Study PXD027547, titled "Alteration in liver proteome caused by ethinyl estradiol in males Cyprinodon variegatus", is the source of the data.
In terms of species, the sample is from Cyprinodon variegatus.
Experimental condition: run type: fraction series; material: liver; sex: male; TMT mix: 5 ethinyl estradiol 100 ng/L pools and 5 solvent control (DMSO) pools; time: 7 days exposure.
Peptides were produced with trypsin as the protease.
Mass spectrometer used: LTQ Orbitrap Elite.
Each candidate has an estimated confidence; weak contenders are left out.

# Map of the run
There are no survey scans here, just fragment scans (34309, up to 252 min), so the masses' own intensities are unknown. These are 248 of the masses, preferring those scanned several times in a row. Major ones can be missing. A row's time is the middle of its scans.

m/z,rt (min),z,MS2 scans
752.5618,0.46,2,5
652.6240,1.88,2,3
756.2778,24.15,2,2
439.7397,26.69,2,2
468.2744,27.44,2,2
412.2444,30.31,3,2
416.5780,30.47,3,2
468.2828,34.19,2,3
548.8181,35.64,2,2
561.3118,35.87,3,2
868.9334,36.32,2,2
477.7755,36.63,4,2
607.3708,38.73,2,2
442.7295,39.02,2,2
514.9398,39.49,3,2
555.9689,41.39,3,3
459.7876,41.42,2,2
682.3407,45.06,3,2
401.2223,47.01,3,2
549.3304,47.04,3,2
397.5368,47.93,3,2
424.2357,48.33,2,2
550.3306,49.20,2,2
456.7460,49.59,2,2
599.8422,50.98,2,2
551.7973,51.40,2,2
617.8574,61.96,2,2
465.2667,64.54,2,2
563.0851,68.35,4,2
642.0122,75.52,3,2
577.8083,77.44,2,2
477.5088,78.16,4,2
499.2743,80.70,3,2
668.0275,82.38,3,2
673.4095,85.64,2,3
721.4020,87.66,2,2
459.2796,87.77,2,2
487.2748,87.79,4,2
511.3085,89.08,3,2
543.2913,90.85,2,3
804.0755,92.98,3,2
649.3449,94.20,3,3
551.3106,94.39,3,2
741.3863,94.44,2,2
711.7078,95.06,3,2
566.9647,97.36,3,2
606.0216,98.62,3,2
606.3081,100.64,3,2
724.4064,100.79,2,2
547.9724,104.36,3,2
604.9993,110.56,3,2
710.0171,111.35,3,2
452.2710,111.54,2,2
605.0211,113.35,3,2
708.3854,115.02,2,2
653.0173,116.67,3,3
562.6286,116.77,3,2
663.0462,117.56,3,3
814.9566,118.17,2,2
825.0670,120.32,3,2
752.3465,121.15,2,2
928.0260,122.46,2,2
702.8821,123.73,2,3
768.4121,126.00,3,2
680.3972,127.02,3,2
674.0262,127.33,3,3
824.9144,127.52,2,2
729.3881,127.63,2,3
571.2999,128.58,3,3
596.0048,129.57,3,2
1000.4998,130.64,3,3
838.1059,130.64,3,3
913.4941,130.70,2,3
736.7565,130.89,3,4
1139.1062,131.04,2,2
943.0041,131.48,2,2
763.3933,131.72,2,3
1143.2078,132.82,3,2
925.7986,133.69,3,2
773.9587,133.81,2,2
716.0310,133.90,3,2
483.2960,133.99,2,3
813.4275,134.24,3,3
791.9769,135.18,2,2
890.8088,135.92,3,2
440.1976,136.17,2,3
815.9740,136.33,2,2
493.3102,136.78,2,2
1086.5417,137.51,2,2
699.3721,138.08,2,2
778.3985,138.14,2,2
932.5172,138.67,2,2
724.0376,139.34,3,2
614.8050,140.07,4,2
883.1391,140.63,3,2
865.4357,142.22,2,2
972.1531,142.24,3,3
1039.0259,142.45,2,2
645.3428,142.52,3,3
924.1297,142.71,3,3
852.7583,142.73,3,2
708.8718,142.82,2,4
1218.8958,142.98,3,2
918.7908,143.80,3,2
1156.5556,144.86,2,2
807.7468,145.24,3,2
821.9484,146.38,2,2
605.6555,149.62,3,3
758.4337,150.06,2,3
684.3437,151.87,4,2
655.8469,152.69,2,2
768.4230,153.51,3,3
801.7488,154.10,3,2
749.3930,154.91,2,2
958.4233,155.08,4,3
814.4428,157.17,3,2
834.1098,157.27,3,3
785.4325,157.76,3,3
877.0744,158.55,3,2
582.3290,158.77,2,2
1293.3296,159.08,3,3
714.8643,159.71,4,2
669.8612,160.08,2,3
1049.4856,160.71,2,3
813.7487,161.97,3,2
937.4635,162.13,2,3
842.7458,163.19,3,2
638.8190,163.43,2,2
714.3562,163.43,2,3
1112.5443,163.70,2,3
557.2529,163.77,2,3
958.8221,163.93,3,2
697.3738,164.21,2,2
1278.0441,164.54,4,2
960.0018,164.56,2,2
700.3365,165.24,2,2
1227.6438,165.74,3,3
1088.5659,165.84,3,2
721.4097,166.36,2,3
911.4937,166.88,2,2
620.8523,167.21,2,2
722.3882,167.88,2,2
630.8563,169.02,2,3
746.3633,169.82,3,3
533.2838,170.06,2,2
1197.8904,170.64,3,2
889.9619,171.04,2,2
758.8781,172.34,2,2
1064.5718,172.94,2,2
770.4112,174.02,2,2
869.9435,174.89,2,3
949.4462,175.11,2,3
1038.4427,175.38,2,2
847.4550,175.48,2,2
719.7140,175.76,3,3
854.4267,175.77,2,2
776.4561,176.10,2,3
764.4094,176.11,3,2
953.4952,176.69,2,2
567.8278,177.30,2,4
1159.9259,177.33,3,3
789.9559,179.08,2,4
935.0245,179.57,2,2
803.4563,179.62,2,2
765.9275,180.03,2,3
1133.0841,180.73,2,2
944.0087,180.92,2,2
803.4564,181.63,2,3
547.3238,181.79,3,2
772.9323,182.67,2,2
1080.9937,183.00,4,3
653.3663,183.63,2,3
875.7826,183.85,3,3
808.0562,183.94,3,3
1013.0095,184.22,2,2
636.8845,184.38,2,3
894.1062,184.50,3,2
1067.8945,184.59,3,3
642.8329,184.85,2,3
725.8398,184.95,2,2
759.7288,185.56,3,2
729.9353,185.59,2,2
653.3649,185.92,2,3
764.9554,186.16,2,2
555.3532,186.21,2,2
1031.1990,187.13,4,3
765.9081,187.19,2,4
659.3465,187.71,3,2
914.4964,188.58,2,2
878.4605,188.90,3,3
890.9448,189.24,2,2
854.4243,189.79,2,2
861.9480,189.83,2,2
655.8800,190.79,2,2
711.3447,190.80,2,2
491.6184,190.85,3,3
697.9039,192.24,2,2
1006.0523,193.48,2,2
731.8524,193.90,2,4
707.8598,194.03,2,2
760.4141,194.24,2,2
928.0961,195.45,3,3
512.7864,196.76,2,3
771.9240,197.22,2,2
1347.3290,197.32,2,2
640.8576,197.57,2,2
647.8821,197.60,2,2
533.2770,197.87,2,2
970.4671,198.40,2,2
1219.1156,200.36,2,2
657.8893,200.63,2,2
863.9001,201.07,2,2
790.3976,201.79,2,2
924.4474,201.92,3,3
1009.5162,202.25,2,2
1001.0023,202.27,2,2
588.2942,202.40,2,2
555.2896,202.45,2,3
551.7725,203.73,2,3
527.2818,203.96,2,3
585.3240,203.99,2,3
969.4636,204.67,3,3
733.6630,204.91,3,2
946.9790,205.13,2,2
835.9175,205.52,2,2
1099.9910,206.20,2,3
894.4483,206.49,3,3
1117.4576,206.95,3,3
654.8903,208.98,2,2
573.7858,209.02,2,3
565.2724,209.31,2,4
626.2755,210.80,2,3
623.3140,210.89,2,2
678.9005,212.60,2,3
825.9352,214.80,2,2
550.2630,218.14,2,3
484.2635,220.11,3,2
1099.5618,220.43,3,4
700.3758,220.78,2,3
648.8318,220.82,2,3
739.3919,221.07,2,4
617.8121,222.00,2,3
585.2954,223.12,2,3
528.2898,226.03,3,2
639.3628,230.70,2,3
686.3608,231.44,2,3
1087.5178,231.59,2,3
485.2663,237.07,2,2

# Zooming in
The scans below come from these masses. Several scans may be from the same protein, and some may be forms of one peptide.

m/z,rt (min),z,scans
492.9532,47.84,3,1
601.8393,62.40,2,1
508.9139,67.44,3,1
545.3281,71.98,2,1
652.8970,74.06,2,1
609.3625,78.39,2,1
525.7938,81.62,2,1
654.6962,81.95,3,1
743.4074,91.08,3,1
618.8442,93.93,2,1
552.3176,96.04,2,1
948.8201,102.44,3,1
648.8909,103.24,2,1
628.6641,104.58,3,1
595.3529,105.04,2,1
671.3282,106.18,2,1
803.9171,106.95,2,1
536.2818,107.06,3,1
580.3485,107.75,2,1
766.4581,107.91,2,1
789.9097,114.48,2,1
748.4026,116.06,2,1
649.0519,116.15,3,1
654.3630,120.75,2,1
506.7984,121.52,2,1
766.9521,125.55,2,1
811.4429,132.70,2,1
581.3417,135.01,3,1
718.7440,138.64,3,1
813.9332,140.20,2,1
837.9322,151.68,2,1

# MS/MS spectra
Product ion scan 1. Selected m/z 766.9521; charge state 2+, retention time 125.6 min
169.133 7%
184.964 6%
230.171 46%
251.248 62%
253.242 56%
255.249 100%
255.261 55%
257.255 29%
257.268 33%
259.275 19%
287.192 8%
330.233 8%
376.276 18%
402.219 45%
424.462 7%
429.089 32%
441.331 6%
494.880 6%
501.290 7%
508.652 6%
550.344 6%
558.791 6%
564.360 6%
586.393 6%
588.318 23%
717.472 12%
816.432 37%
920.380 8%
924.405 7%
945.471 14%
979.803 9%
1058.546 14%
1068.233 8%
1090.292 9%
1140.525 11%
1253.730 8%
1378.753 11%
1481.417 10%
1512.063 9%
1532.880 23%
Putative peptide: [TMT6plex]-GDVSIDELVK[TMT6plex]
Estimated confidence: 99%
Protein: Desmoplakin a (A0A3Q2DHX6)
Assignments:
m/z 230.17: cleaved tag
m/z 287.19: b1
m/z 376.28: y1
m/z 402.22: b2
m/z 501.29: b3
m/z 588.32: b4
m/z 717.47: y4
m/z 816.43: b6
m/z 945.47: b7
m/z 1058.55: b8

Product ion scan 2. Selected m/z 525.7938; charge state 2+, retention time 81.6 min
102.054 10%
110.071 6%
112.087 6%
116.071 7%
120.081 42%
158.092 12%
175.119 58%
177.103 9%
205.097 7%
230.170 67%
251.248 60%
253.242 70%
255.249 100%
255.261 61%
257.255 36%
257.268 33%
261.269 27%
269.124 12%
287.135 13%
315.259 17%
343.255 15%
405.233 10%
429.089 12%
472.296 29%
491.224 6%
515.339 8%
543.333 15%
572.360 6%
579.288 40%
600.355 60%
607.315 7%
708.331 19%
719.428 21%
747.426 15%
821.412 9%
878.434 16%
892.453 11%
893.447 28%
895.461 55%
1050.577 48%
Putative peptide: [TMT6plex]-IEAGFER
Estimated confidence: 99%
Protein: Guanine nucleotide-binding protein subunit gamma (A0A3Q2E4Q3)
Assignments:
m/z 102.05: Imm-E
m/z 112.09: Imm-R-NH3
m/z 120.08: Imm-F
m/z 158.09: y1-NH3
m/z 175.12: y1
m/z 230.17: cleaved tag
m/z 287.14: y2-NH3
m/z 315.26: a1
m/z 343.26: b1
m/z 472.30: b2
m/z 491.22: y4-NH3
m/z 515.34: a3
m/z 543.33: b3
m/z 572.36: a4
m/z 579.29: y5
m/z 600.36: b4
m/z 708.33: y6
m/z 719.43: a5
m/z 747.43: b5
m/z 1050.58: precursor

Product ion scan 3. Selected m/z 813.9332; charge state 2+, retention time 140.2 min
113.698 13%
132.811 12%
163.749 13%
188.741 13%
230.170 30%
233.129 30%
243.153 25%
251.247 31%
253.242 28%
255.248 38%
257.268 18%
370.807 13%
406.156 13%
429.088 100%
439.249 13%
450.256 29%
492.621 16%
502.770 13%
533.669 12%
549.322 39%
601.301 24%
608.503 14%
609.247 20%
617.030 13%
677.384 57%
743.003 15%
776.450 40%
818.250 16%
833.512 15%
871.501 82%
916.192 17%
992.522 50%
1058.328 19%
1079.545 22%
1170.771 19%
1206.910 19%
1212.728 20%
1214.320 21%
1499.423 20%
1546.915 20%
Putative peptide: [TMT6plex]-YGVQVTDSPYVVA
Estimated confidence: 99%
Protein: phosphoenolpyruvate carboxykinase (GTP) (A0A3Q2FEZ2)
Assignments:
m/z 230.17: cleaved tag
m/z 450.26: b2
m/z 549.32: b3
m/z 677.38: b4
m/z 776.45: b5
m/z 992.52: b7
m/z 1079.55: b8

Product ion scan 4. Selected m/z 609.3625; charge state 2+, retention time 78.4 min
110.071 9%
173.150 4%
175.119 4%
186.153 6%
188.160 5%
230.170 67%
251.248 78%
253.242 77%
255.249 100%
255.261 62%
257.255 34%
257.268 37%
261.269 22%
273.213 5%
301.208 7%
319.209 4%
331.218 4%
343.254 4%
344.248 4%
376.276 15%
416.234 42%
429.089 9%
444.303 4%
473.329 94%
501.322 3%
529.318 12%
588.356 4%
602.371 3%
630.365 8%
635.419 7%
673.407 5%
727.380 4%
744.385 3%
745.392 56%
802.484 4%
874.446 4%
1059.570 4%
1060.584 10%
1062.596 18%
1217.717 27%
Putative peptide: [TMT6plex]-ADLTDPK[TMT6plex]
Estimated confidence: 90%
Protein: Ras-related protein Rab-20 (A0A3Q2GM43)
Assignments:
m/z 230.17: cleaved tag
m/z 273.21: a1
m/z 301.21: b1
m/z 376.28: y1
m/z 416.23: b2
m/z 473.33: y2
m/z 501.32: a3
m/z 529.32: b3
m/z 588.36: y3
m/z 602.37: a4
m/z 630.37: b4
m/z 727.38: b5-H2O
m/z 745.39: b5
m/z 802.48: y5
m/z 1217.72: precursor

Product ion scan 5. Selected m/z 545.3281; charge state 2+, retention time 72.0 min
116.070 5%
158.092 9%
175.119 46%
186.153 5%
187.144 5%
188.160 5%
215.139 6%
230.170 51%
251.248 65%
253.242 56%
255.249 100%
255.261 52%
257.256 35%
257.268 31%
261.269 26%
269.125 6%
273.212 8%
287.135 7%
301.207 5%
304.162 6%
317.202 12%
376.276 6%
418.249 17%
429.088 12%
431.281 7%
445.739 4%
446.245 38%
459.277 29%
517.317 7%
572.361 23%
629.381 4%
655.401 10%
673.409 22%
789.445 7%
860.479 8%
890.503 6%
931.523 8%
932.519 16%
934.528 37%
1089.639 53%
Putative peptide: [TMT6plex]-ASAITIQ[Deamidated]R
Estimated confidence: 99%
Protein: Myosin IXAb (A0A3Q2FCJ8)
Assignments:
m/z 158.09: y1-NH3
m/z 175.12: y1
m/z 230.17: cleaved tag
m/z 273.21: a1
m/z 287.14: y2-NH3
m/z 301.21: b1
m/z 304.16: y2
m/z 431.28: a3
m/z 459.28: b3
m/z 572.36: b4
m/z 655.40: b5-H2O
m/z 673.41: b5
m/z 789.45: y7

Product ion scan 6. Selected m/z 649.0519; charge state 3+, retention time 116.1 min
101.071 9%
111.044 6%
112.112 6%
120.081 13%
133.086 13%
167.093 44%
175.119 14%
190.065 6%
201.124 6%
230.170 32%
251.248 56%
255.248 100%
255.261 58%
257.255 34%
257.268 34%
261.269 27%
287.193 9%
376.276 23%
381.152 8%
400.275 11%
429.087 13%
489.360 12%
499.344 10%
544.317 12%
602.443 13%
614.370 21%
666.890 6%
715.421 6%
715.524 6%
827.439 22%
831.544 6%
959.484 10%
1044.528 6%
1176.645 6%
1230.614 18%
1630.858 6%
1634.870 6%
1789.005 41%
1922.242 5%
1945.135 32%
Putative peptide: [TMT6plex]-GIVDTEDRDILLK[TMT6plex]
Estimated confidence: 99%
Protein: Desmoplakin a (A0A3Q2DHX6)
Assignments:
m/z 230.17: cleaved tag
m/z 287.19: b1
m/z 376.28: y1
m/z 400.28: b2
m/z 489.36: y2
m/z 499.34: b3
m/z 602.44: y3
m/z 614.37: b4
m/z 715.42: b5
m/z 715.52: y4
m/z 959.48: b7
m/z 1230.61: b9
m/z 1945.14: precursor

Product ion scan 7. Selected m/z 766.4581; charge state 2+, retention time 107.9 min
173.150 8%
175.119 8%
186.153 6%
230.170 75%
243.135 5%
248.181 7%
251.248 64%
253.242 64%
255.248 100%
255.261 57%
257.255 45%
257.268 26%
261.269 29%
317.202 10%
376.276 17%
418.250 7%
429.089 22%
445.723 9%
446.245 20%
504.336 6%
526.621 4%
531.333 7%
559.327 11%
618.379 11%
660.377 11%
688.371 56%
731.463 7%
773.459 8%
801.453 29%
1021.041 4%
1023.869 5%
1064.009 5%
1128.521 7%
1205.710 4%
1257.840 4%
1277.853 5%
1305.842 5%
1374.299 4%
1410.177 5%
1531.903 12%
Putative peptide: [TMT6plex]-SELEIINQK[TMT6plex]
Estimated confidence: 99%
Protein: Desmoplakin a (A0A3Q2DHX6)
Assignments:
m/z 230.17: cleaved tag
m/z 317.20: b1
m/z 376.28: y1
m/z 418.25: a2
m/z 446.25: b2
m/z 504.34: y2
m/z 531.33: a3
m/z 559.33: b3
m/z 618.38: y3
m/z 660.38: a4
m/z 688.37: b4
m/z 731.46: y4
m/z 773.46: a5
m/z 801.45: b5
m/z 1531.90: precursor

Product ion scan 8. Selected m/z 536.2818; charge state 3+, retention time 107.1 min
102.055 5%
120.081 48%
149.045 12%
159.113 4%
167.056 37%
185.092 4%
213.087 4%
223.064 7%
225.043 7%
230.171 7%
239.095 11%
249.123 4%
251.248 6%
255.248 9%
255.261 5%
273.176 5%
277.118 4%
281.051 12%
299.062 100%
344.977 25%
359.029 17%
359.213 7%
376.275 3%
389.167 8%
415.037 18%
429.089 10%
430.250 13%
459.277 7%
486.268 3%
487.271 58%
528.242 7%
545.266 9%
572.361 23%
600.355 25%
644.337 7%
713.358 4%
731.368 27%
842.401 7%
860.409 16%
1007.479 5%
Putative peptide: [TMT6plex]-EAGIFESVRPSGE
Estimated confidence: 99%
Protein: Cytochrome c oxidase subunit 6C (A0A3Q2DUV9)
Assignments:
m/z 102.06: Imm-E
m/z 120.08: Imm-F
m/z 185.09: PS internal
m/z 230.17: cleaved tag
m/z 249.12: FE-CO internal
m/z 277.12: FE internal
m/z 359.21: b1
m/z 389.17: y4
m/z 430.25: b2
m/z 459.28: a3
m/z 487.27: b3
m/z 528.24: y5-NH3
m/z 545.27: y5
m/z 572.36: a4
m/z 600.36: b4
m/z 644.34: y6
m/z 713.36: y7-H2O
m/z 731.37: y7
m/z 842.40: y8-H2O
m/z 860.41: y8
m/z 1007.48: y9

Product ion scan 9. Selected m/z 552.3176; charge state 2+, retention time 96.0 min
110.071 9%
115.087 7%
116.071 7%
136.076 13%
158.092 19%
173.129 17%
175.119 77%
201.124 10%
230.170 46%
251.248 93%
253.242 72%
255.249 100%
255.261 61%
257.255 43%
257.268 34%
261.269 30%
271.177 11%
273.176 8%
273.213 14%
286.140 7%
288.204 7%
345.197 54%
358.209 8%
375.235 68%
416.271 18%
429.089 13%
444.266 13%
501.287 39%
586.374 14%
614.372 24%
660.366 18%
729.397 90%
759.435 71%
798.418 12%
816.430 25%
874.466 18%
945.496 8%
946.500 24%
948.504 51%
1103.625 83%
Putative peptide: [TMT6plex]-DVGLDSLR
Estimated confidence: 99%
Protein: Iron-sulfur clusters transporter ABCB7, mitochondrial (A0A3Q2DCJ0)
Assignments:
m/z 158.09: y1-NH3
m/z 173.13: SL-CO internal
m/z 175.12: y1
m/z 201.12: SL internal
m/z 230.17: cleaved tag
m/z 271.18: y2-NH3
m/z 286.14: GLD internal
m/z 288.20: y2
m/z 345.20: b1
m/z 358.21: y3-NH3
m/z 375.24: y3
m/z 416.27: a2
m/z 444.27: b2
m/z 501.29: b3
m/z 586.37: a4
m/z 614.37: b4
m/z 660.37: y6
m/z 729.40: b5
m/z 759.44: y7
m/z 798.42: b6-H2O
m/z 816.43: b6
m/z 1103.63: precursor

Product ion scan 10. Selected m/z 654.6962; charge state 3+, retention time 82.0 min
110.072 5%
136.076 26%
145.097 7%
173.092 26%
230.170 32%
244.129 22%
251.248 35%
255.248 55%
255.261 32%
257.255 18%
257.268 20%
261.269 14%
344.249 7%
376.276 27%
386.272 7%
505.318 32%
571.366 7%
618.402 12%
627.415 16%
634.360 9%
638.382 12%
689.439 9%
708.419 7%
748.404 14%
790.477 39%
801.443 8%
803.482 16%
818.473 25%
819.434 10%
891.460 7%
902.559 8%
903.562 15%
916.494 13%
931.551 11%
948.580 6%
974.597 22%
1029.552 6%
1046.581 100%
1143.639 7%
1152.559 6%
Putative peptide: [TMT6plex]-RPTAYLDPANEEK[TMT6plex]
Estimated confidence: 99%
Protein: Desmoplakin a (A0A3Q2DHX6)
Assignments:
m/z 136.08: Imm-Y
m/z 145.10: TA-CO internal
m/z 173.09: TA internal
m/z 230.17: cleaved tag
m/z 376.28: y1
m/z 386.27: b1
m/z 505.32: y2
m/z 634.36: y3
m/z 638.38: b4-NH3
m/z 748.40: y4
m/z 790.48: a5
m/z 801.44: b5-NH3
m/z 818.47: b5
m/z 819.43: y5
m/z 903.56: a6
m/z 916.49: y6
m/z 931.55: b6
m/z 1029.55: b7-NH3
m/z 1046.58: b7
m/z 1143.64: b8

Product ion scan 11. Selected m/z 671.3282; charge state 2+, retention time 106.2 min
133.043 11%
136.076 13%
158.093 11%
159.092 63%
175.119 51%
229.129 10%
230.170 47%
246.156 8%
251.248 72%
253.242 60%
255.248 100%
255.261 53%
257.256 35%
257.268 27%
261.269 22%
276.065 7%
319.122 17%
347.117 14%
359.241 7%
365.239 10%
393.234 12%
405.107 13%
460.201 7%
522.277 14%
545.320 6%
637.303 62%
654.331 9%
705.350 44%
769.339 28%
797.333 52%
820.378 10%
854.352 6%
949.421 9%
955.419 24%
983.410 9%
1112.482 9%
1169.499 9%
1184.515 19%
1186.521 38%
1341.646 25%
Putative peptide: [TMT6plex]-YEN[Deamidated]C[Carbamidomethyl]WLAR
Estimated confidence: 99%
Protein: phosphoenolpyruvate carboxykinase (GTP) (A0A3Q2FEZ2)
Assignments:
m/z 133.04: Imm-C(cam)
m/z 136.08: Imm-Y
m/z 158.09: y1-NH3
m/z 159.09: Imm-W
m/z 175.12: y1
m/z 229.13: y2-NH3
m/z 230.17: cleaved tag
m/z 246.16: y2
m/z 359.24: y3
m/z 365.24: a1
m/z 393.23: b1
m/z 405.11: EN[Deamidated]C[Carbamidomethyl] internal
m/z 460.20: C[Carbamidomethyl]WL internal
m/z 522.28: b2
m/z 545.32: y4
m/z 637.30: b3
m/z 705.35: y5
m/z 769.34: a4
m/z 797.33: b4
m/z 820.38: y6
m/z 949.42: y7
m/z 955.42: a5
m/z 983.41: b5
m/z 1341.65: precursor

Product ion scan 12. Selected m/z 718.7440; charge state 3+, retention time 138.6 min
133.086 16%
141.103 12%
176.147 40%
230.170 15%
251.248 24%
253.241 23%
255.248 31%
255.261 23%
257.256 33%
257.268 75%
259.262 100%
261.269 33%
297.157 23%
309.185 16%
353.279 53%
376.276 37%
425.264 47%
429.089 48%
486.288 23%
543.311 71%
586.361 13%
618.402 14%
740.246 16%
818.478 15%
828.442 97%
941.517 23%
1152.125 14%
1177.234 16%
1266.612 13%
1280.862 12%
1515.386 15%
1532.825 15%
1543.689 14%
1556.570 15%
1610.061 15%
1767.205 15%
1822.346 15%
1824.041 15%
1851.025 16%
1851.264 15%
Putative peptide: [TMT6plex]-QQVGADLPAQVEAELK[TMT6plex]
Estimated confidence: 75%
Protein: phosphoenolpyruvate carboxykinase (GTP) (A0A3Q2FEZ2), if the peptide is right
Assignments:
m/z 230.17: cleaved tag
m/z 376.28: y1
m/z 486.29: b2
m/z 618.40: y3
m/z 818.48: y5
m/z 828.44: b6
m/z 941.52: b7

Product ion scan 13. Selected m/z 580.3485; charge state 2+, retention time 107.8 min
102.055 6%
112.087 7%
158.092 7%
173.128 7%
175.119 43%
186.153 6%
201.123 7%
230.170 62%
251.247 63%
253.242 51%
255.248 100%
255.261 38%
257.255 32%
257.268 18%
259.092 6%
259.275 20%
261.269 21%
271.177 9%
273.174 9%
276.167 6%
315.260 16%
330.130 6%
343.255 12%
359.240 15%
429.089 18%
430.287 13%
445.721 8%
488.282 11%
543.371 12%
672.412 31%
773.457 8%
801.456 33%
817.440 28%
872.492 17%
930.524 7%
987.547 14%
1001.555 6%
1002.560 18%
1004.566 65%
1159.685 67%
Putative peptide: [TMT6plex]-ISIEEAIR
Estimated confidence: 99%
Protein: Desmoplakin a (A0A3Q2DHX6)
Assignments:
m/z 102.06: Imm-E
m/z 112.09: Imm-R-NH3
m/z 158.09: y1-NH3
m/z 175.12: y1
m/z 230.17: cleaved tag
m/z 271.18: y2-NH3
m/z 315.26: a1
m/z 330.13: EEA internal
m/z 343.26: b1
m/z 359.24: y3
m/z 430.29: b2
m/z 488.28: y4
m/z 543.37: b3
m/z 672.41: b4
m/z 773.46: a5
m/z 801.46: b5
m/z 817.44: y7
m/z 872.49: b6
m/z 1159.69: precursor

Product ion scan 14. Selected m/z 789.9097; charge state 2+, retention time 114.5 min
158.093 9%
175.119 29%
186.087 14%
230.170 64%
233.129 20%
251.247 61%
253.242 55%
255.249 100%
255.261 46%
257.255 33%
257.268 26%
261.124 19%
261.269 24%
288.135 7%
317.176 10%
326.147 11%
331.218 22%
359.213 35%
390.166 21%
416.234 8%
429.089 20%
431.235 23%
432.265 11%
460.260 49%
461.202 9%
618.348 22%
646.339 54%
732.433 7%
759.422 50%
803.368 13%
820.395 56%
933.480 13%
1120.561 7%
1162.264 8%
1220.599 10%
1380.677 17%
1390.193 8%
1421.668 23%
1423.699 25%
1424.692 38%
Putative peptide: [TMT6plex]-ETWLPYEAGQR
Estimated confidence: 99%
Protein: Desmoplakin a (A0A3Q2DHX6)
Assignments:
m/z 158.09: y1-NH3
m/z 175.12: y1
m/z 230.17: cleaved tag
m/z 331.22: a1
m/z 359.21: b1
m/z 390.17: PYE internal
m/z 431.24: y4
m/z 432.27: a2
m/z 460.26: b2
m/z 461.20: PYEA internal
m/z 618.35: a3
m/z 646.34: b3
m/z 759.42: b4
m/z 803.37: y7-NH3
m/z 820.40: y7
m/z 933.48: y8
m/z 1220.60: y10

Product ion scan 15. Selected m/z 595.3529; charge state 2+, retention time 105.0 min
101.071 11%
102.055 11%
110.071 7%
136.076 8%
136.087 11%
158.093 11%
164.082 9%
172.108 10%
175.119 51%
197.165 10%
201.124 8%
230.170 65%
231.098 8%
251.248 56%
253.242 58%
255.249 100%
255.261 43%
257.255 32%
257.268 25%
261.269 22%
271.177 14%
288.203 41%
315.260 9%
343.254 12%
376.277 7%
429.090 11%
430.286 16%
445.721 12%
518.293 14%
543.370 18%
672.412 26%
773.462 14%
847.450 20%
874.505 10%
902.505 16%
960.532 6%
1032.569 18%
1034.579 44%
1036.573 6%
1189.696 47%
Putative peptide: [TMT6plex]-LSLETEIR
Estimated confidence: 99%
Protein: Desmoplakin a (A0A3Q2DHX6)
Assignments:
m/z 102.06: Imm-E
m/z 158.09: y1-NH3
m/z 175.12: y1
m/z 230.17: cleaved tag
m/z 271.18: y2-NH3
m/z 288.20: y2
m/z 315.26: a1
m/z 343.25: b1
m/z 430.29: b2
m/z 518.29: y4
m/z 543.37: b3
m/z 672.41: b4
m/z 773.46: b5
m/z 847.45: y7
m/z 874.51: a6
m/z 902.51: b6
m/z 1189.70: precursor

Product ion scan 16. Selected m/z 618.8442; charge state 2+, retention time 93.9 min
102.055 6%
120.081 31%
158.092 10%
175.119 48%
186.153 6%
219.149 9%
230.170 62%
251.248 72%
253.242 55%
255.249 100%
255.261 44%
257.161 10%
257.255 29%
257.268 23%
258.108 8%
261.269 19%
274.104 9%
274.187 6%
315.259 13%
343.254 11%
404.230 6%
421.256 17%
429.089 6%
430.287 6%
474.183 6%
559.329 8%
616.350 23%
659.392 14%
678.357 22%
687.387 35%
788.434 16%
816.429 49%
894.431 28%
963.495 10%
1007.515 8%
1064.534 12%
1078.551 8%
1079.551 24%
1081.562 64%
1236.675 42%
Putative peptide: [TMT6plex]-LSEGAEFVR
Estimated confidence: 99%
Protein: phosphoenolpyruvate carboxykinase (GTP) (A0A3Q2FEZ2)
Assignments:
m/z 102.06: Imm-E
m/z 120.08: Imm-F
m/z 158.09: y1-NH3
m/z 175.12: y1
m/z 230.17: cleaved tag
m/z 257.16: y2-NH3
m/z 258.11: EGA internal
m/z 274.10: SEG internal
m/z 274.19: y2
m/z 315.26: a1
m/z 343.25: b1
m/z 404.23: y3-NH3
m/z 421.26: y3
m/z 430.29: b2
m/z 559.33: b3
m/z 616.35: b4
m/z 659.39: a5
m/z 678.36: y6
m/z 687.39: b5
m/z 788.43: a6
m/z 816.43: b6
m/z 894.43: y8
m/z 963.50: b7
m/z 1236.68: precursor

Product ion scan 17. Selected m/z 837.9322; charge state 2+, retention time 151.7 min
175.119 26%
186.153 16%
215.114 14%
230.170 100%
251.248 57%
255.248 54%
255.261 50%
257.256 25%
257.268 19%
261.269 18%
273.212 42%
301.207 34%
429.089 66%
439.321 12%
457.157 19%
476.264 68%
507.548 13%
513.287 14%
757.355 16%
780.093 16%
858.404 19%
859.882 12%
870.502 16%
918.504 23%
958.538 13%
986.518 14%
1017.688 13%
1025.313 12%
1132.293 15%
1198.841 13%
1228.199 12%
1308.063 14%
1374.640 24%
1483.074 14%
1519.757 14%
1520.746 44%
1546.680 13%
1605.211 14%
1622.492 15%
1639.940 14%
Putative peptide: [TMT6plex]-APDEDTLIDLMGR
Estimated confidence: 99%
Protein: Peptidyl-tRNA hydrolase 2, mitochondrial (A0A3Q2D6S0)
Assignments:
m/z 175.12: y1
m/z 215.11: y2-NH3
m/z 230.17: cleaved tag
m/z 273.21: a1
m/z 301.21: b1
m/z 457.16: PDED internal
m/z 476.26: y4
m/z 513.29: b3
m/z 757.36: b5
m/z 858.40: b6
m/z 918.50: y8

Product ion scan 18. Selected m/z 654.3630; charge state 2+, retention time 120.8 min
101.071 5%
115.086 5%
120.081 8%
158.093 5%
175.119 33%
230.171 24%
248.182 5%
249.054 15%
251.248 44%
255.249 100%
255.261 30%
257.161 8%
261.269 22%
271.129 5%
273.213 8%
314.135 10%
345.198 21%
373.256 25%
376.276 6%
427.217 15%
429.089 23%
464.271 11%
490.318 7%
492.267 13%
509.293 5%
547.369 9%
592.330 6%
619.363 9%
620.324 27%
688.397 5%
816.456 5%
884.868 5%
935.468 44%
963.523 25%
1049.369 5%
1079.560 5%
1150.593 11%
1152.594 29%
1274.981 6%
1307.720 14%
Putative peptide: [TMT6plex]-DFQLSDVVR
Estimated confidence: 99%
Protein: allantoinase (A0A3Q2G0D7)
Assignments:
m/z 101.07: Imm-Q
m/z 120.08: Imm-F
m/z 158.09: y1-NH3
m/z 175.12: y1
m/z 230.17: cleaved tag
m/z 257.16: y2-NH3
m/z 345.20: b1
m/z 373.26: y3
m/z 464.27: a2
m/z 492.27: b2
m/z 592.33: a3
m/z 620.32: b3
m/z 688.40: y6
m/z 816.46: y7
m/z 935.47: b6
m/z 963.52: y8
m/z 1307.72: precursor

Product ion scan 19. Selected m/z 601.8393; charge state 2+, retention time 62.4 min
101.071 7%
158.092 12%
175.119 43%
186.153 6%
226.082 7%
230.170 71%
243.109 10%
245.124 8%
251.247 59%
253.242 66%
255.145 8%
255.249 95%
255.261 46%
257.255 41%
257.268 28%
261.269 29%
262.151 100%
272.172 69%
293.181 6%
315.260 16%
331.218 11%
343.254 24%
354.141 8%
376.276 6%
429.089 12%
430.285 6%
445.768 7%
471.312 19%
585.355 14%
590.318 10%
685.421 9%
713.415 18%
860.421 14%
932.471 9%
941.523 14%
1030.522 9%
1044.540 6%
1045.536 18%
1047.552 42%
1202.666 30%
Putative peptide: [TMT6plex]-IQNQIDSR
Estimated confidence: 99%
Protein: Desmoplakin a (A0A3Q2DHX6)
Assignments:
m/z 101.07: Imm-Q
m/z 158.09: y1-NH3
m/z 175.12: y1
m/z 230.17: cleaved tag
m/z 245.12: y2-NH3
m/z 262.15: y2
m/z 315.26: a1
m/z 343.25: b1
m/z 471.31: b2
m/z 585.36: b3
m/z 685.42: a4
m/z 713.42: b4
m/z 860.42: y7
m/z 941.52: b6
m/z 1202.67: precursor

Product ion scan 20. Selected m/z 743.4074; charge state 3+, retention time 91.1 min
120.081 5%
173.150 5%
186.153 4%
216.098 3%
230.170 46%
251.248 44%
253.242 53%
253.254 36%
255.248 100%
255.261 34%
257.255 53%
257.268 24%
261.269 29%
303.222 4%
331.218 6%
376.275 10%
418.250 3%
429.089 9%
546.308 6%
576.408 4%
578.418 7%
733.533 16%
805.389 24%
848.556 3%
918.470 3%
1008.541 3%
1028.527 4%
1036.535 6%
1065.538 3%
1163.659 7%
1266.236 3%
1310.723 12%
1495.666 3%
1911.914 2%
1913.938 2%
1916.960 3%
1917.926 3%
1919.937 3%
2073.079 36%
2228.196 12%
Putative peptide: [TMT6plex]-TSQGSDLFGEEDK[TMT6plex]K[TMT6plex]
Estimated confidence: 99%
Protein: Desmoplakin a (A0A3Q2DHX6)
Assignments:
m/z 120.08: Imm-F
m/z 230.17: cleaved tag
m/z 303.22: a1
m/z 331.22: b1
m/z 376.28: y1
m/z 418.25: b2
m/z 546.31: b3
m/z 733.53: y2
m/z 805.39: b6
m/z 848.56: y3
m/z 918.47: b7
m/z 1065.54: b8
m/z 1163.66: y6
m/z 1310.72: y7
m/z 1495.67: b12
m/z 2228.20: precursor

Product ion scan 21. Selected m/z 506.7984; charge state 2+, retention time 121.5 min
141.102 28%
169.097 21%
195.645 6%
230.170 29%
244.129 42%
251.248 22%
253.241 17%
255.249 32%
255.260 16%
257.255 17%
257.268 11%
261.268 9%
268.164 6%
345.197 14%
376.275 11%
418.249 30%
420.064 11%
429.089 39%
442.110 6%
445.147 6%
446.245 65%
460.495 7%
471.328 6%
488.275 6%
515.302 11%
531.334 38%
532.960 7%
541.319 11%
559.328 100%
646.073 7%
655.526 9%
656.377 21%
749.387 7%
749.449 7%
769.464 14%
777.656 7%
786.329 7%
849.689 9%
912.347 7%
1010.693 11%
Putative peptide: [TMT6plex]-DTIPIPAG
Estimated confidence: 95%
Protein: phosphoenolpyruvate carboxykinase (GTP) (A0A3Q2FEZ2)
Assignments:
m/z 141.10: PA-CO internal
m/z 169.10: PA internal
m/z 230.17: cleaved tag
m/z 244.13: y3
m/z 345.20: b1
m/z 418.25: a2
m/z 446.25: b2
m/z 531.33: a3
m/z 541.32: b3-H2O
m/z 559.33: b3
m/z 656.38: b4
m/z 769.46: b5

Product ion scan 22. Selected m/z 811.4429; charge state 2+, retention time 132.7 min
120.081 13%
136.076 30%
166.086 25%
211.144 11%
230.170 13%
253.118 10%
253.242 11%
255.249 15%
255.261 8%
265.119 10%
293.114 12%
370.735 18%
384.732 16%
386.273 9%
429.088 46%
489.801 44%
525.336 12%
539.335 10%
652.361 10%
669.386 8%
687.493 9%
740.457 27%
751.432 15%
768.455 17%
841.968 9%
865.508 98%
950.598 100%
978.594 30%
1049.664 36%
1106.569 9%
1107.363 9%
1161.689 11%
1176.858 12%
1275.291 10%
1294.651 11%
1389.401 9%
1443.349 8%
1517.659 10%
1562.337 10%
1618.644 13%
Putative peptide: [TMT6plex]-RPEGVPLVYESF
Estimated confidence: 99%
Protein: phosphoenolpyruvate carboxykinase (GTP) (A0A3Q2FEZ2)
Assignments:
m/z 120.08: Imm-F
m/z 136.08: Imm-Y
m/z 166.09: y1
m/z 211.14: PL internal
m/z 230.17: cleaved tag
m/z 253.12: y2
m/z 265.12: YE-CO internal
m/z 293.11: YE internal
m/z 386.27: b1
m/z 489.80: b7 2+
m/z 539.34: b8 2+
m/z 652.36: b4-NH3
m/z 669.39: b4
m/z 740.46: a5
m/z 751.43: b5-NH3
m/z 768.46: b5
m/z 865.51: b6
m/z 950.60: a7
m/z 978.59: b7

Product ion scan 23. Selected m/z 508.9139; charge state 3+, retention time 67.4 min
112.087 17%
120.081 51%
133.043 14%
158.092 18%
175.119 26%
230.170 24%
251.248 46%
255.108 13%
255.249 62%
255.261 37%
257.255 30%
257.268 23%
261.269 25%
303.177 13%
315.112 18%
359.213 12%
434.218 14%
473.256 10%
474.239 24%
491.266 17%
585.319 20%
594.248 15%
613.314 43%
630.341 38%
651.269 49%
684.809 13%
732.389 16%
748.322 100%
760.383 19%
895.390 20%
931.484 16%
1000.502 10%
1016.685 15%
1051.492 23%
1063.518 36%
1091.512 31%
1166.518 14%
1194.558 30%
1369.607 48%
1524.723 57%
Putative peptide: [TMT6plex]-EDRFPGC[Carbamidomethyl]MAGR
Estimated confidence: 99%
Protein: phosphoenolpyruvate carboxykinase (GTP) (A0A3Q2FEZ2)
Assignments:
m/z 112.09: Imm-R-NH3
m/z 120.08: Imm-F
m/z 133.04: Imm-C(cam)
m/z 158.09: y1-NH3
m/z 175.12: y1
m/z 230.17: cleaved tag
m/z 303.18: y3
m/z 315.11: PGC[Carbamidomethyl] internal
m/z 359.21: b1
m/z 434.22: y4
m/z 474.24: b2
m/z 594.25: y5
m/z 613.31: b3-NH3
m/z 630.34: b3
m/z 651.27: y6
m/z 748.32: y7
m/z 760.38: b4-NH3
m/z 895.39: y8
m/z 931.48: b6
m/z 1051.49: y9
m/z 1063.52: a7
m/z 1091.51: b7
m/z 1166.52: y10
m/z 1524.72: precursor

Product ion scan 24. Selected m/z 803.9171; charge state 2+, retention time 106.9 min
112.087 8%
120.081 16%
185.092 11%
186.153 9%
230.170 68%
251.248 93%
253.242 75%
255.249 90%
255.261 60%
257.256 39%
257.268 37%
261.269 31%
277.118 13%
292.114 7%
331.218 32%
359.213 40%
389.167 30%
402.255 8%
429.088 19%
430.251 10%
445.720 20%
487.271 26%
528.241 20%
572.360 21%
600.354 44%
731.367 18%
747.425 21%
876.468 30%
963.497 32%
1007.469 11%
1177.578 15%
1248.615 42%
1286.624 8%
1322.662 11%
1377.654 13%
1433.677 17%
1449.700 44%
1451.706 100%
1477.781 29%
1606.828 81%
The same neutral mass as scan 8, in a different charge state and at about the same time. Shared peaks include scan 8's b1, b2, b3, b4, y4, y7 and y9.
Putative peptide: [TMT6plex]-EAGIFESVRPSGE
Estimated confidence: 99%
Protein: Cytochrome c oxidase subunit 6C (A0A3Q2DUV9)
Assignments:
m/z 112.09: Imm-R-NH3
m/z 120.08: Imm-F
m/z 230.17: cleaved tag
m/z 292.11: y3
m/z 331.22: a1
m/z 359.21: b1
m/z 389.17: y4
m/z 402.26: a2
m/z 430.25: b2
m/z 487.27: b3
m/z 528.24: y5-NH3
m/z 572.36: a4
m/z 600.35: b4
m/z 731.37: y7
m/z 747.43: b5
m/z 876.47: b6
m/z 963.50: b7
m/z 1007.47: y9
m/z 1177.58: y11
m/z 1248.62: y12
m/z 1606.83: precursor

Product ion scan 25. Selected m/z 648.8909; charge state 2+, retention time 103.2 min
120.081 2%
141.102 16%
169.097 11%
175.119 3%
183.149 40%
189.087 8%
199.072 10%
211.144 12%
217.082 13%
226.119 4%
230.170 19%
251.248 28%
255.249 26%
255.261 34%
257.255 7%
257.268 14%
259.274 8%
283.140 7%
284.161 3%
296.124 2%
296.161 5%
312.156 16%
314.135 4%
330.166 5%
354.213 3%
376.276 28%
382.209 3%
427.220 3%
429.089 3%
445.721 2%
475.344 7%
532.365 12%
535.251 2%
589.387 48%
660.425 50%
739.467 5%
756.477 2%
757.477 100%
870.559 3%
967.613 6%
Putative peptide: DTIPIPAGGVK[TMT6plex]
Estimated confidence: 99%
Protein: phosphoenolpyruvate carboxykinase (GTP) (A0A3Q2FEZ2)
Assignments:
m/z 141.10: PA-CO internal
m/z 169.10: PA internal
m/z 183.15: IP-CO internal
m/z 189.09: a2
m/z 199.07: b2-H2O
m/z 211.14: IP internal
m/z 217.08: b2
m/z 226.12: PAG internal
m/z 230.17: cleaved tag
m/z 283.14: PAGG internal
m/z 312.16: b3-H2O
m/z 330.17: b3
m/z 376.28: y1
m/z 382.21: PAGGV internal
m/z 427.22: b4
m/z 475.34: y2
m/z 532.37: y3
m/z 589.39: y4
m/z 660.43: y5
m/z 757.48: y6
m/z 870.56: y7
m/z 967.61: y8

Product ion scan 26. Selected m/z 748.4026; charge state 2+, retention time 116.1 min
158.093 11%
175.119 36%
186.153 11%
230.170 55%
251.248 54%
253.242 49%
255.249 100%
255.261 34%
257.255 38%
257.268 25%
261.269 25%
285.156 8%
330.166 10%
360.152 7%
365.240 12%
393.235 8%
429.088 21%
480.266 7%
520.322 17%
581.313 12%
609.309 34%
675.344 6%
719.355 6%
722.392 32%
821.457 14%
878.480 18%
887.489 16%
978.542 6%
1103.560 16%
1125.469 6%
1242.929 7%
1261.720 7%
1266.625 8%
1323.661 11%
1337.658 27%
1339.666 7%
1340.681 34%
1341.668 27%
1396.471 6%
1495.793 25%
Putative peptide: [TMT6plex]-YSELVGQLSDR
Estimated confidence: 99%
Protein: Desmoplakin a (A0A3Q2DHX6)
Assignments:
m/z 158.09: y1-NH3
m/z 175.12: y1
m/z 230.17: cleaved tag
m/z 285.16: VGQ internal
m/z 330.17: SEL internal
m/z 360.15: y3-NH3
m/z 365.24: a1
m/z 393.24: b1
m/z 480.27: b2
m/z 581.31: a3
m/z 609.31: b3
m/z 675.34: y6
m/z 722.39: b4
m/z 821.46: b5
m/z 878.48: b6
m/z 887.49: y8
m/z 1103.56: y10
m/z 1495.79: precursor

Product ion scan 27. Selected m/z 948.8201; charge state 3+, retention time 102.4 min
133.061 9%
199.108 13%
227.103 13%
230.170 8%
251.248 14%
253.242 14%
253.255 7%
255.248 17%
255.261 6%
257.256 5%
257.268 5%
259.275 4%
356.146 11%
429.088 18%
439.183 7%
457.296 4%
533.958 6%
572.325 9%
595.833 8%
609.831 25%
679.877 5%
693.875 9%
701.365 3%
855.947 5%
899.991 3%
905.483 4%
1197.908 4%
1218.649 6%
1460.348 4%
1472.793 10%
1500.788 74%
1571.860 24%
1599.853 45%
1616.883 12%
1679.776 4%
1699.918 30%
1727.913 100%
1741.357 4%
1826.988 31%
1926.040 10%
Putative peptide: [TMT6plex]-GAVDEC[Carbamidomethyl]K[TMT6plex]PANVQVVTGTPEETAN
Estimated confidence: 99%
Protein: phosphoenolpyruvate carboxykinase (GTP) (A0A3Q2FEZ2)
Assignments:
m/z 133.06: y1
m/z 199.11: TP internal
m/z 227.10: PE internal
m/z 230.17: cleaved tag
m/z 356.15: PEE internal
m/z 457.30: b3
m/z 572.33: b4
m/z 609.83: b7 2+
m/z 693.88: b9 2+
m/z 701.37: b5
m/z 855.95: b12-NH3 2+
m/z 905.48: b13-NH3 2+
m/z 1218.65: b7
m/z 1472.79: a10
m/z 1500.79: b10
m/z 1571.86: a11
m/z 1599.85: b11
m/z 1699.92: a12
m/z 1727.91: b12
m/z 1826.99: b13
m/z 1926.04: b14

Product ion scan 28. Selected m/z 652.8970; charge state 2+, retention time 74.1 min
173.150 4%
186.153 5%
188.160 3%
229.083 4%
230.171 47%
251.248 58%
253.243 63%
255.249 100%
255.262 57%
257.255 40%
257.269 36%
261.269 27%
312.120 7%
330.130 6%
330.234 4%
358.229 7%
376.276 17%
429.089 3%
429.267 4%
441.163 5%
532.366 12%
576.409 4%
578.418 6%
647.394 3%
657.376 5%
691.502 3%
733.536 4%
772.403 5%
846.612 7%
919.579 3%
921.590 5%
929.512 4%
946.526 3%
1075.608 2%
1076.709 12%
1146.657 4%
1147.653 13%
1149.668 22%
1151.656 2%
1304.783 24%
Putative peptide: [Acetyl]-ADTEIK[TMT6plex]K[TMT6plex]
Estimated confidence: 90%
Protein: 40S ribosomal protein S15 (A0A3Q2EC56)
Assignments:
m/z 229.08: b2
m/z 230.17: cleaved tag
m/z 312.12: b3-H2O
m/z 330.13: b3
m/z 376.28: y1
m/z 441.16: b4-H2O
m/z 733.54: y2
m/z 846.61: y3
m/z 929.51: b6
m/z 1076.71: y5
m/z 1304.78: precursor

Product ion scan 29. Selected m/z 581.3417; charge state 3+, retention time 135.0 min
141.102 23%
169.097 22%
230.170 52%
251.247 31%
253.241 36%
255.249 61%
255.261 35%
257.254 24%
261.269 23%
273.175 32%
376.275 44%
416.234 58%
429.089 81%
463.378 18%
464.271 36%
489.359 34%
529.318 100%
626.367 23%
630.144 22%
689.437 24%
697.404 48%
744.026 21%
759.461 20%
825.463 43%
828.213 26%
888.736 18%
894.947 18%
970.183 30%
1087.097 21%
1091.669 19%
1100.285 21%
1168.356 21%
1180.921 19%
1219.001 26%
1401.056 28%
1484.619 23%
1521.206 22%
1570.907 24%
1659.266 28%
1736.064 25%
Putative peptide: [TMT6plex]-ADLPAQVEAELK[TMT6plex]
Estimated confidence: 99%
Protein: phosphoenolpyruvate carboxykinase (GTP) (A0A3Q2FEZ2)
Assignments:
m/z 230.17: cleaved tag
m/z 376.28: y1
m/z 416.23: b2
m/z 489.36: y2
m/z 529.32: b3
m/z 626.37: b4
m/z 689.44: y4
m/z 697.40: b5
m/z 825.46: b6

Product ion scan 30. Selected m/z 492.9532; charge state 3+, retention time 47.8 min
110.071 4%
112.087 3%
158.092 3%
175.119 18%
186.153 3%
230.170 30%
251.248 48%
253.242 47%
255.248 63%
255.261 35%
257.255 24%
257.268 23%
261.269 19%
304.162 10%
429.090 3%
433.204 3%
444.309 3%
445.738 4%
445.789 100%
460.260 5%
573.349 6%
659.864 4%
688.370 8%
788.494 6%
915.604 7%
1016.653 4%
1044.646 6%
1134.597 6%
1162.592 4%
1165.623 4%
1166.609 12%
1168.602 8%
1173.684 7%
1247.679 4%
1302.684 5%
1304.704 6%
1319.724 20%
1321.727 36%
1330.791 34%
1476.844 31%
Putative peptide: [TMT6plex]-LSQK[TMT6plex]EEER
Estimated confidence: 90%
Protein: Iron-sulfur clusters transporter ABCB7, mitochondrial (A0A3Q2DCJ0)
Assignments:
m/z 112.09: Imm-R-NH3
m/z 158.09: y1-NH3
m/z 175.12: y1
m/z 230.17: cleaved tag
m/z 304.16: y2
m/z 433.20: y3
m/z 460.26: y5 2+
m/z 915.60: b4
m/z 1016.65: a5
m/z 1044.65: b5
m/z 1134.60: y7
m/z 1173.68: b6
m/z 1476.84: precursor

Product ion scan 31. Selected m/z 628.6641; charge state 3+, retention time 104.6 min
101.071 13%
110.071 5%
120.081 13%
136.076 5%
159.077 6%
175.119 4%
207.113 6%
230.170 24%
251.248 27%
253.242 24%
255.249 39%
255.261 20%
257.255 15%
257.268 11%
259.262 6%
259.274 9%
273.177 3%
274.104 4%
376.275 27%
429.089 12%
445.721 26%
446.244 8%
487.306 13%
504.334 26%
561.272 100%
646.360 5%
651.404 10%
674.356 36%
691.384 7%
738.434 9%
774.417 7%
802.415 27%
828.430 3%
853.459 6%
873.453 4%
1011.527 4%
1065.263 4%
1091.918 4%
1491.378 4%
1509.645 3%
Putative peptide: [TMT6plex]-TDDLQASADSFQK[TMT6plex]
Estimated confidence: 99%
Protein: Si:ch73-234b20.5 (A0A3Q2DD21)
Assignments:
m/z 101.07: Imm-Q
m/z 120.08: Imm-F
m/z 159.08: AS internal
m/z 230.17: cleaved tag
m/z 274.10: SAD internal
m/z 376.28: y1
m/z 446.24: b2
m/z 487.31: y2-NH3
m/z 504.33: y2
m/z 561.27: b3
m/z 646.36: a4
m/z 651.40: y3
m/z 674.36: b4
m/z 738.43: y4
m/z 774.42: a5
m/z 802.42: b5
m/z 853.46: y5
m/z 873.45: b6
m/z 1011.53: y7

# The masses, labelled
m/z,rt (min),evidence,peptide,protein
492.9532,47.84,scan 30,[TMT6plex]-LSQK[TMT6plex]EEER,"Iron-sulfur clusters transporter ABCB7, mitochondrial (A0A3Q2DCJ0)"
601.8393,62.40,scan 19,[TMT6plex]-IQNQIDSR,Desmoplakin a (A0A3Q2DHX6)
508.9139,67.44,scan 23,[TMT6plex]-EDRFPGC[Carbamidomethyl]MAGR,phosphoenolpyruvate carboxykinase (GTP) (A0A3Q2FEZ2)
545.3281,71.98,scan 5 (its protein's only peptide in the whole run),[TMT6plex]-ASAITIQ[Deamidated]R,Myosin IXAb (A0A3Q2FCJ8) (rests on one peptide)
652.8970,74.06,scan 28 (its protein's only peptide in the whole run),[Acetyl]-ADTEIK[TMT6plex]K[TMT6plex],40S ribosomal protein S15 (A0A3Q2EC56) (rests on one peptide)
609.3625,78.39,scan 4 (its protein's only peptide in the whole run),[TMT6plex]-ADLTDPK[TMT6plex],Ras-related protein Rab-20 (A0A3Q2GM43) (rests on one peptide)
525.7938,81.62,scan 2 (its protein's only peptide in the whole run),[TMT6plex]-IEAGFER,Guanine nucleotide-binding protein subunit gamma (A0A3Q2E4Q3) (rests on one peptide)
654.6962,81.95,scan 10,[TMT6plex]-RPTAYLDPANEEK[TMT6plex],Desmoplakin a (A0A3Q2DHX6)
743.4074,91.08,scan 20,[TMT6plex]-TSQGSDLFGEEDK[TMT6plex]K[TMT6plex],Desmoplakin a (A0A3Q2DHX6)
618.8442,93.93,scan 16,[TMT6plex]-LSEGAEFVR,phosphoenolpyruvate carboxykinase (GTP) (A0A3Q2FEZ2)
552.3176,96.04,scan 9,[TMT6plex]-DVGLDSLR,"Iron-sulfur clusters transporter ABCB7, mitochondrial (A0A3Q2DCJ0)"
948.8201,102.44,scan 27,[TMT6plex]-GAVDEC[Carbamidomethyl]K[TMT6plex]PANVQVVTGTPEETAN,phosphoenolpyruvate carboxykinase (GTP) (A0A3Q2FEZ2)
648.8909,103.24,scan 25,DTIPIPAGGVK[TMT6plex],phosphoenolpyruvate carboxykinase (GTP) (A0A3Q2FEZ2)
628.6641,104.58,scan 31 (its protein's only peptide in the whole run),[TMT6plex]-TDDLQASADSFQK[TMT6plex],Si:ch73-234b20.5 (A0A3Q2DD21) (rests on one peptide)
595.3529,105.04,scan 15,[TMT6plex]-LSLETEIR,Desmoplakin a (A0A3Q2DHX6)
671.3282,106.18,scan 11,[TMT6plex]-YEN[Deamidated]C[Carbamidomethyl]WLAR,phosphoenolpyruvate carboxykinase (GTP) (A0A3Q2FEZ2)
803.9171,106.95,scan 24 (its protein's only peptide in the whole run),[TMT6plex]-EAGIFESVRPSGE,Cytochrome c oxidase subunit 6C (A0A3Q2DUV9) (rests on one peptide)
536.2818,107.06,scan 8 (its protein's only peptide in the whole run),[TMT6plex]-EAGIFESVRPSGE,Cytochrome c oxidase subunit 6C (A0A3Q2DUV9) (rests on one peptide)
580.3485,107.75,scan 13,[TMT6plex]-ISIEEAIR,Desmoplakin a (A0A3Q2DHX6)
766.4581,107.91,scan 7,[TMT6plex]-SELEIINQK[TMT6plex],Desmoplakin a (A0A3Q2DHX6)
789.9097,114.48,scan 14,[TMT6plex]-ETWLPYEAGQR,Desmoplakin a (A0A3Q2DHX6)
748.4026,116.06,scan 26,[TMT6plex]-YSELVGQLSDR,Desmoplakin a (A0A3Q2DHX6)
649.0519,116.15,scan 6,[TMT6plex]-GIVDTEDRDILLK[TMT6plex],Desmoplakin a (A0A3Q2DHX6)
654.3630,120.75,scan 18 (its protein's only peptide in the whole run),[TMT6plex]-DFQLSDVVR,allantoinase (A0A3Q2G0D7) (rests on one peptide)
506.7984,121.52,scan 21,[TMT6plex]-DTIPIPAG,phosphoenolpyruvate carboxykinase (GTP) (A0A3Q2FEZ2)
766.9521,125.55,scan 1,[TMT6plex]-GDVSIDELVK[TMT6plex],Desmoplakin a (A0A3Q2DHX6)
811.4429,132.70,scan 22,[TMT6plex]-RPEGVPLVYESF,phosphoenolpyruvate carboxykinase (GTP) (A0A3Q2FEZ2)
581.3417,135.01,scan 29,[TMT6plex]-ADLPAQVEAELK[TMT6plex],phosphoenolpyruvate carboxykinase (GTP) (A0A3Q2FEZ2)
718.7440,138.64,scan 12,[TMT6plex]-QQVGADLPAQVEAELK[TMT6plex] (uncertain),"phosphoenolpyruvate carboxykinase (GTP) (A0A3Q2FEZ2), if the peptide is right"
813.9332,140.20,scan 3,[TMT6plex]-YGVQVTDSPYVVA,phosphoenolpyruvate carboxykinase (GTP) (A0A3Q2FEZ2)
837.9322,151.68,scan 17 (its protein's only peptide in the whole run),[TMT6plex]-APDEDTLIDLMGR,"Peptidyl-tRNA hydrolase 2, mitochondrial (A0A3Q2D6S0) (rests on one peptide)"

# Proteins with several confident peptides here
- Scans 1, 6, 7, 10, 13, 14, 15, 19, 20 and 26: 10 peptides of Desmoplakin a (A0A3Q2DHX6). These scans cover residues 592-605, 741-749, 853-863, 867-874, 1239-1246, 1474-1486, 1563-1575, 1610-1619, 2112-2122 and 2142-2149 of its 2255 residues.
- Scans 3, 11, 16, 21, 22, 23, 25, 27 and 29: 9 peptides of phosphoenolpyruvate carboxykinase (GTP) (A0A3Q2FEZ2). These scans cover residues 40-62, 79-86, 108-118, 135-145, 164-176, 192-200, 445-456 and 616-627 of its 635 residues. Scan 12 may belong here too.
- Scans 9 and 30: 2 peptides of Iron-sulfur clusters transporter ABCB7, mitochondrial (A0A3Q2DCJ0). These scans cover residues 531-538 and 722-729 of its 748 residues.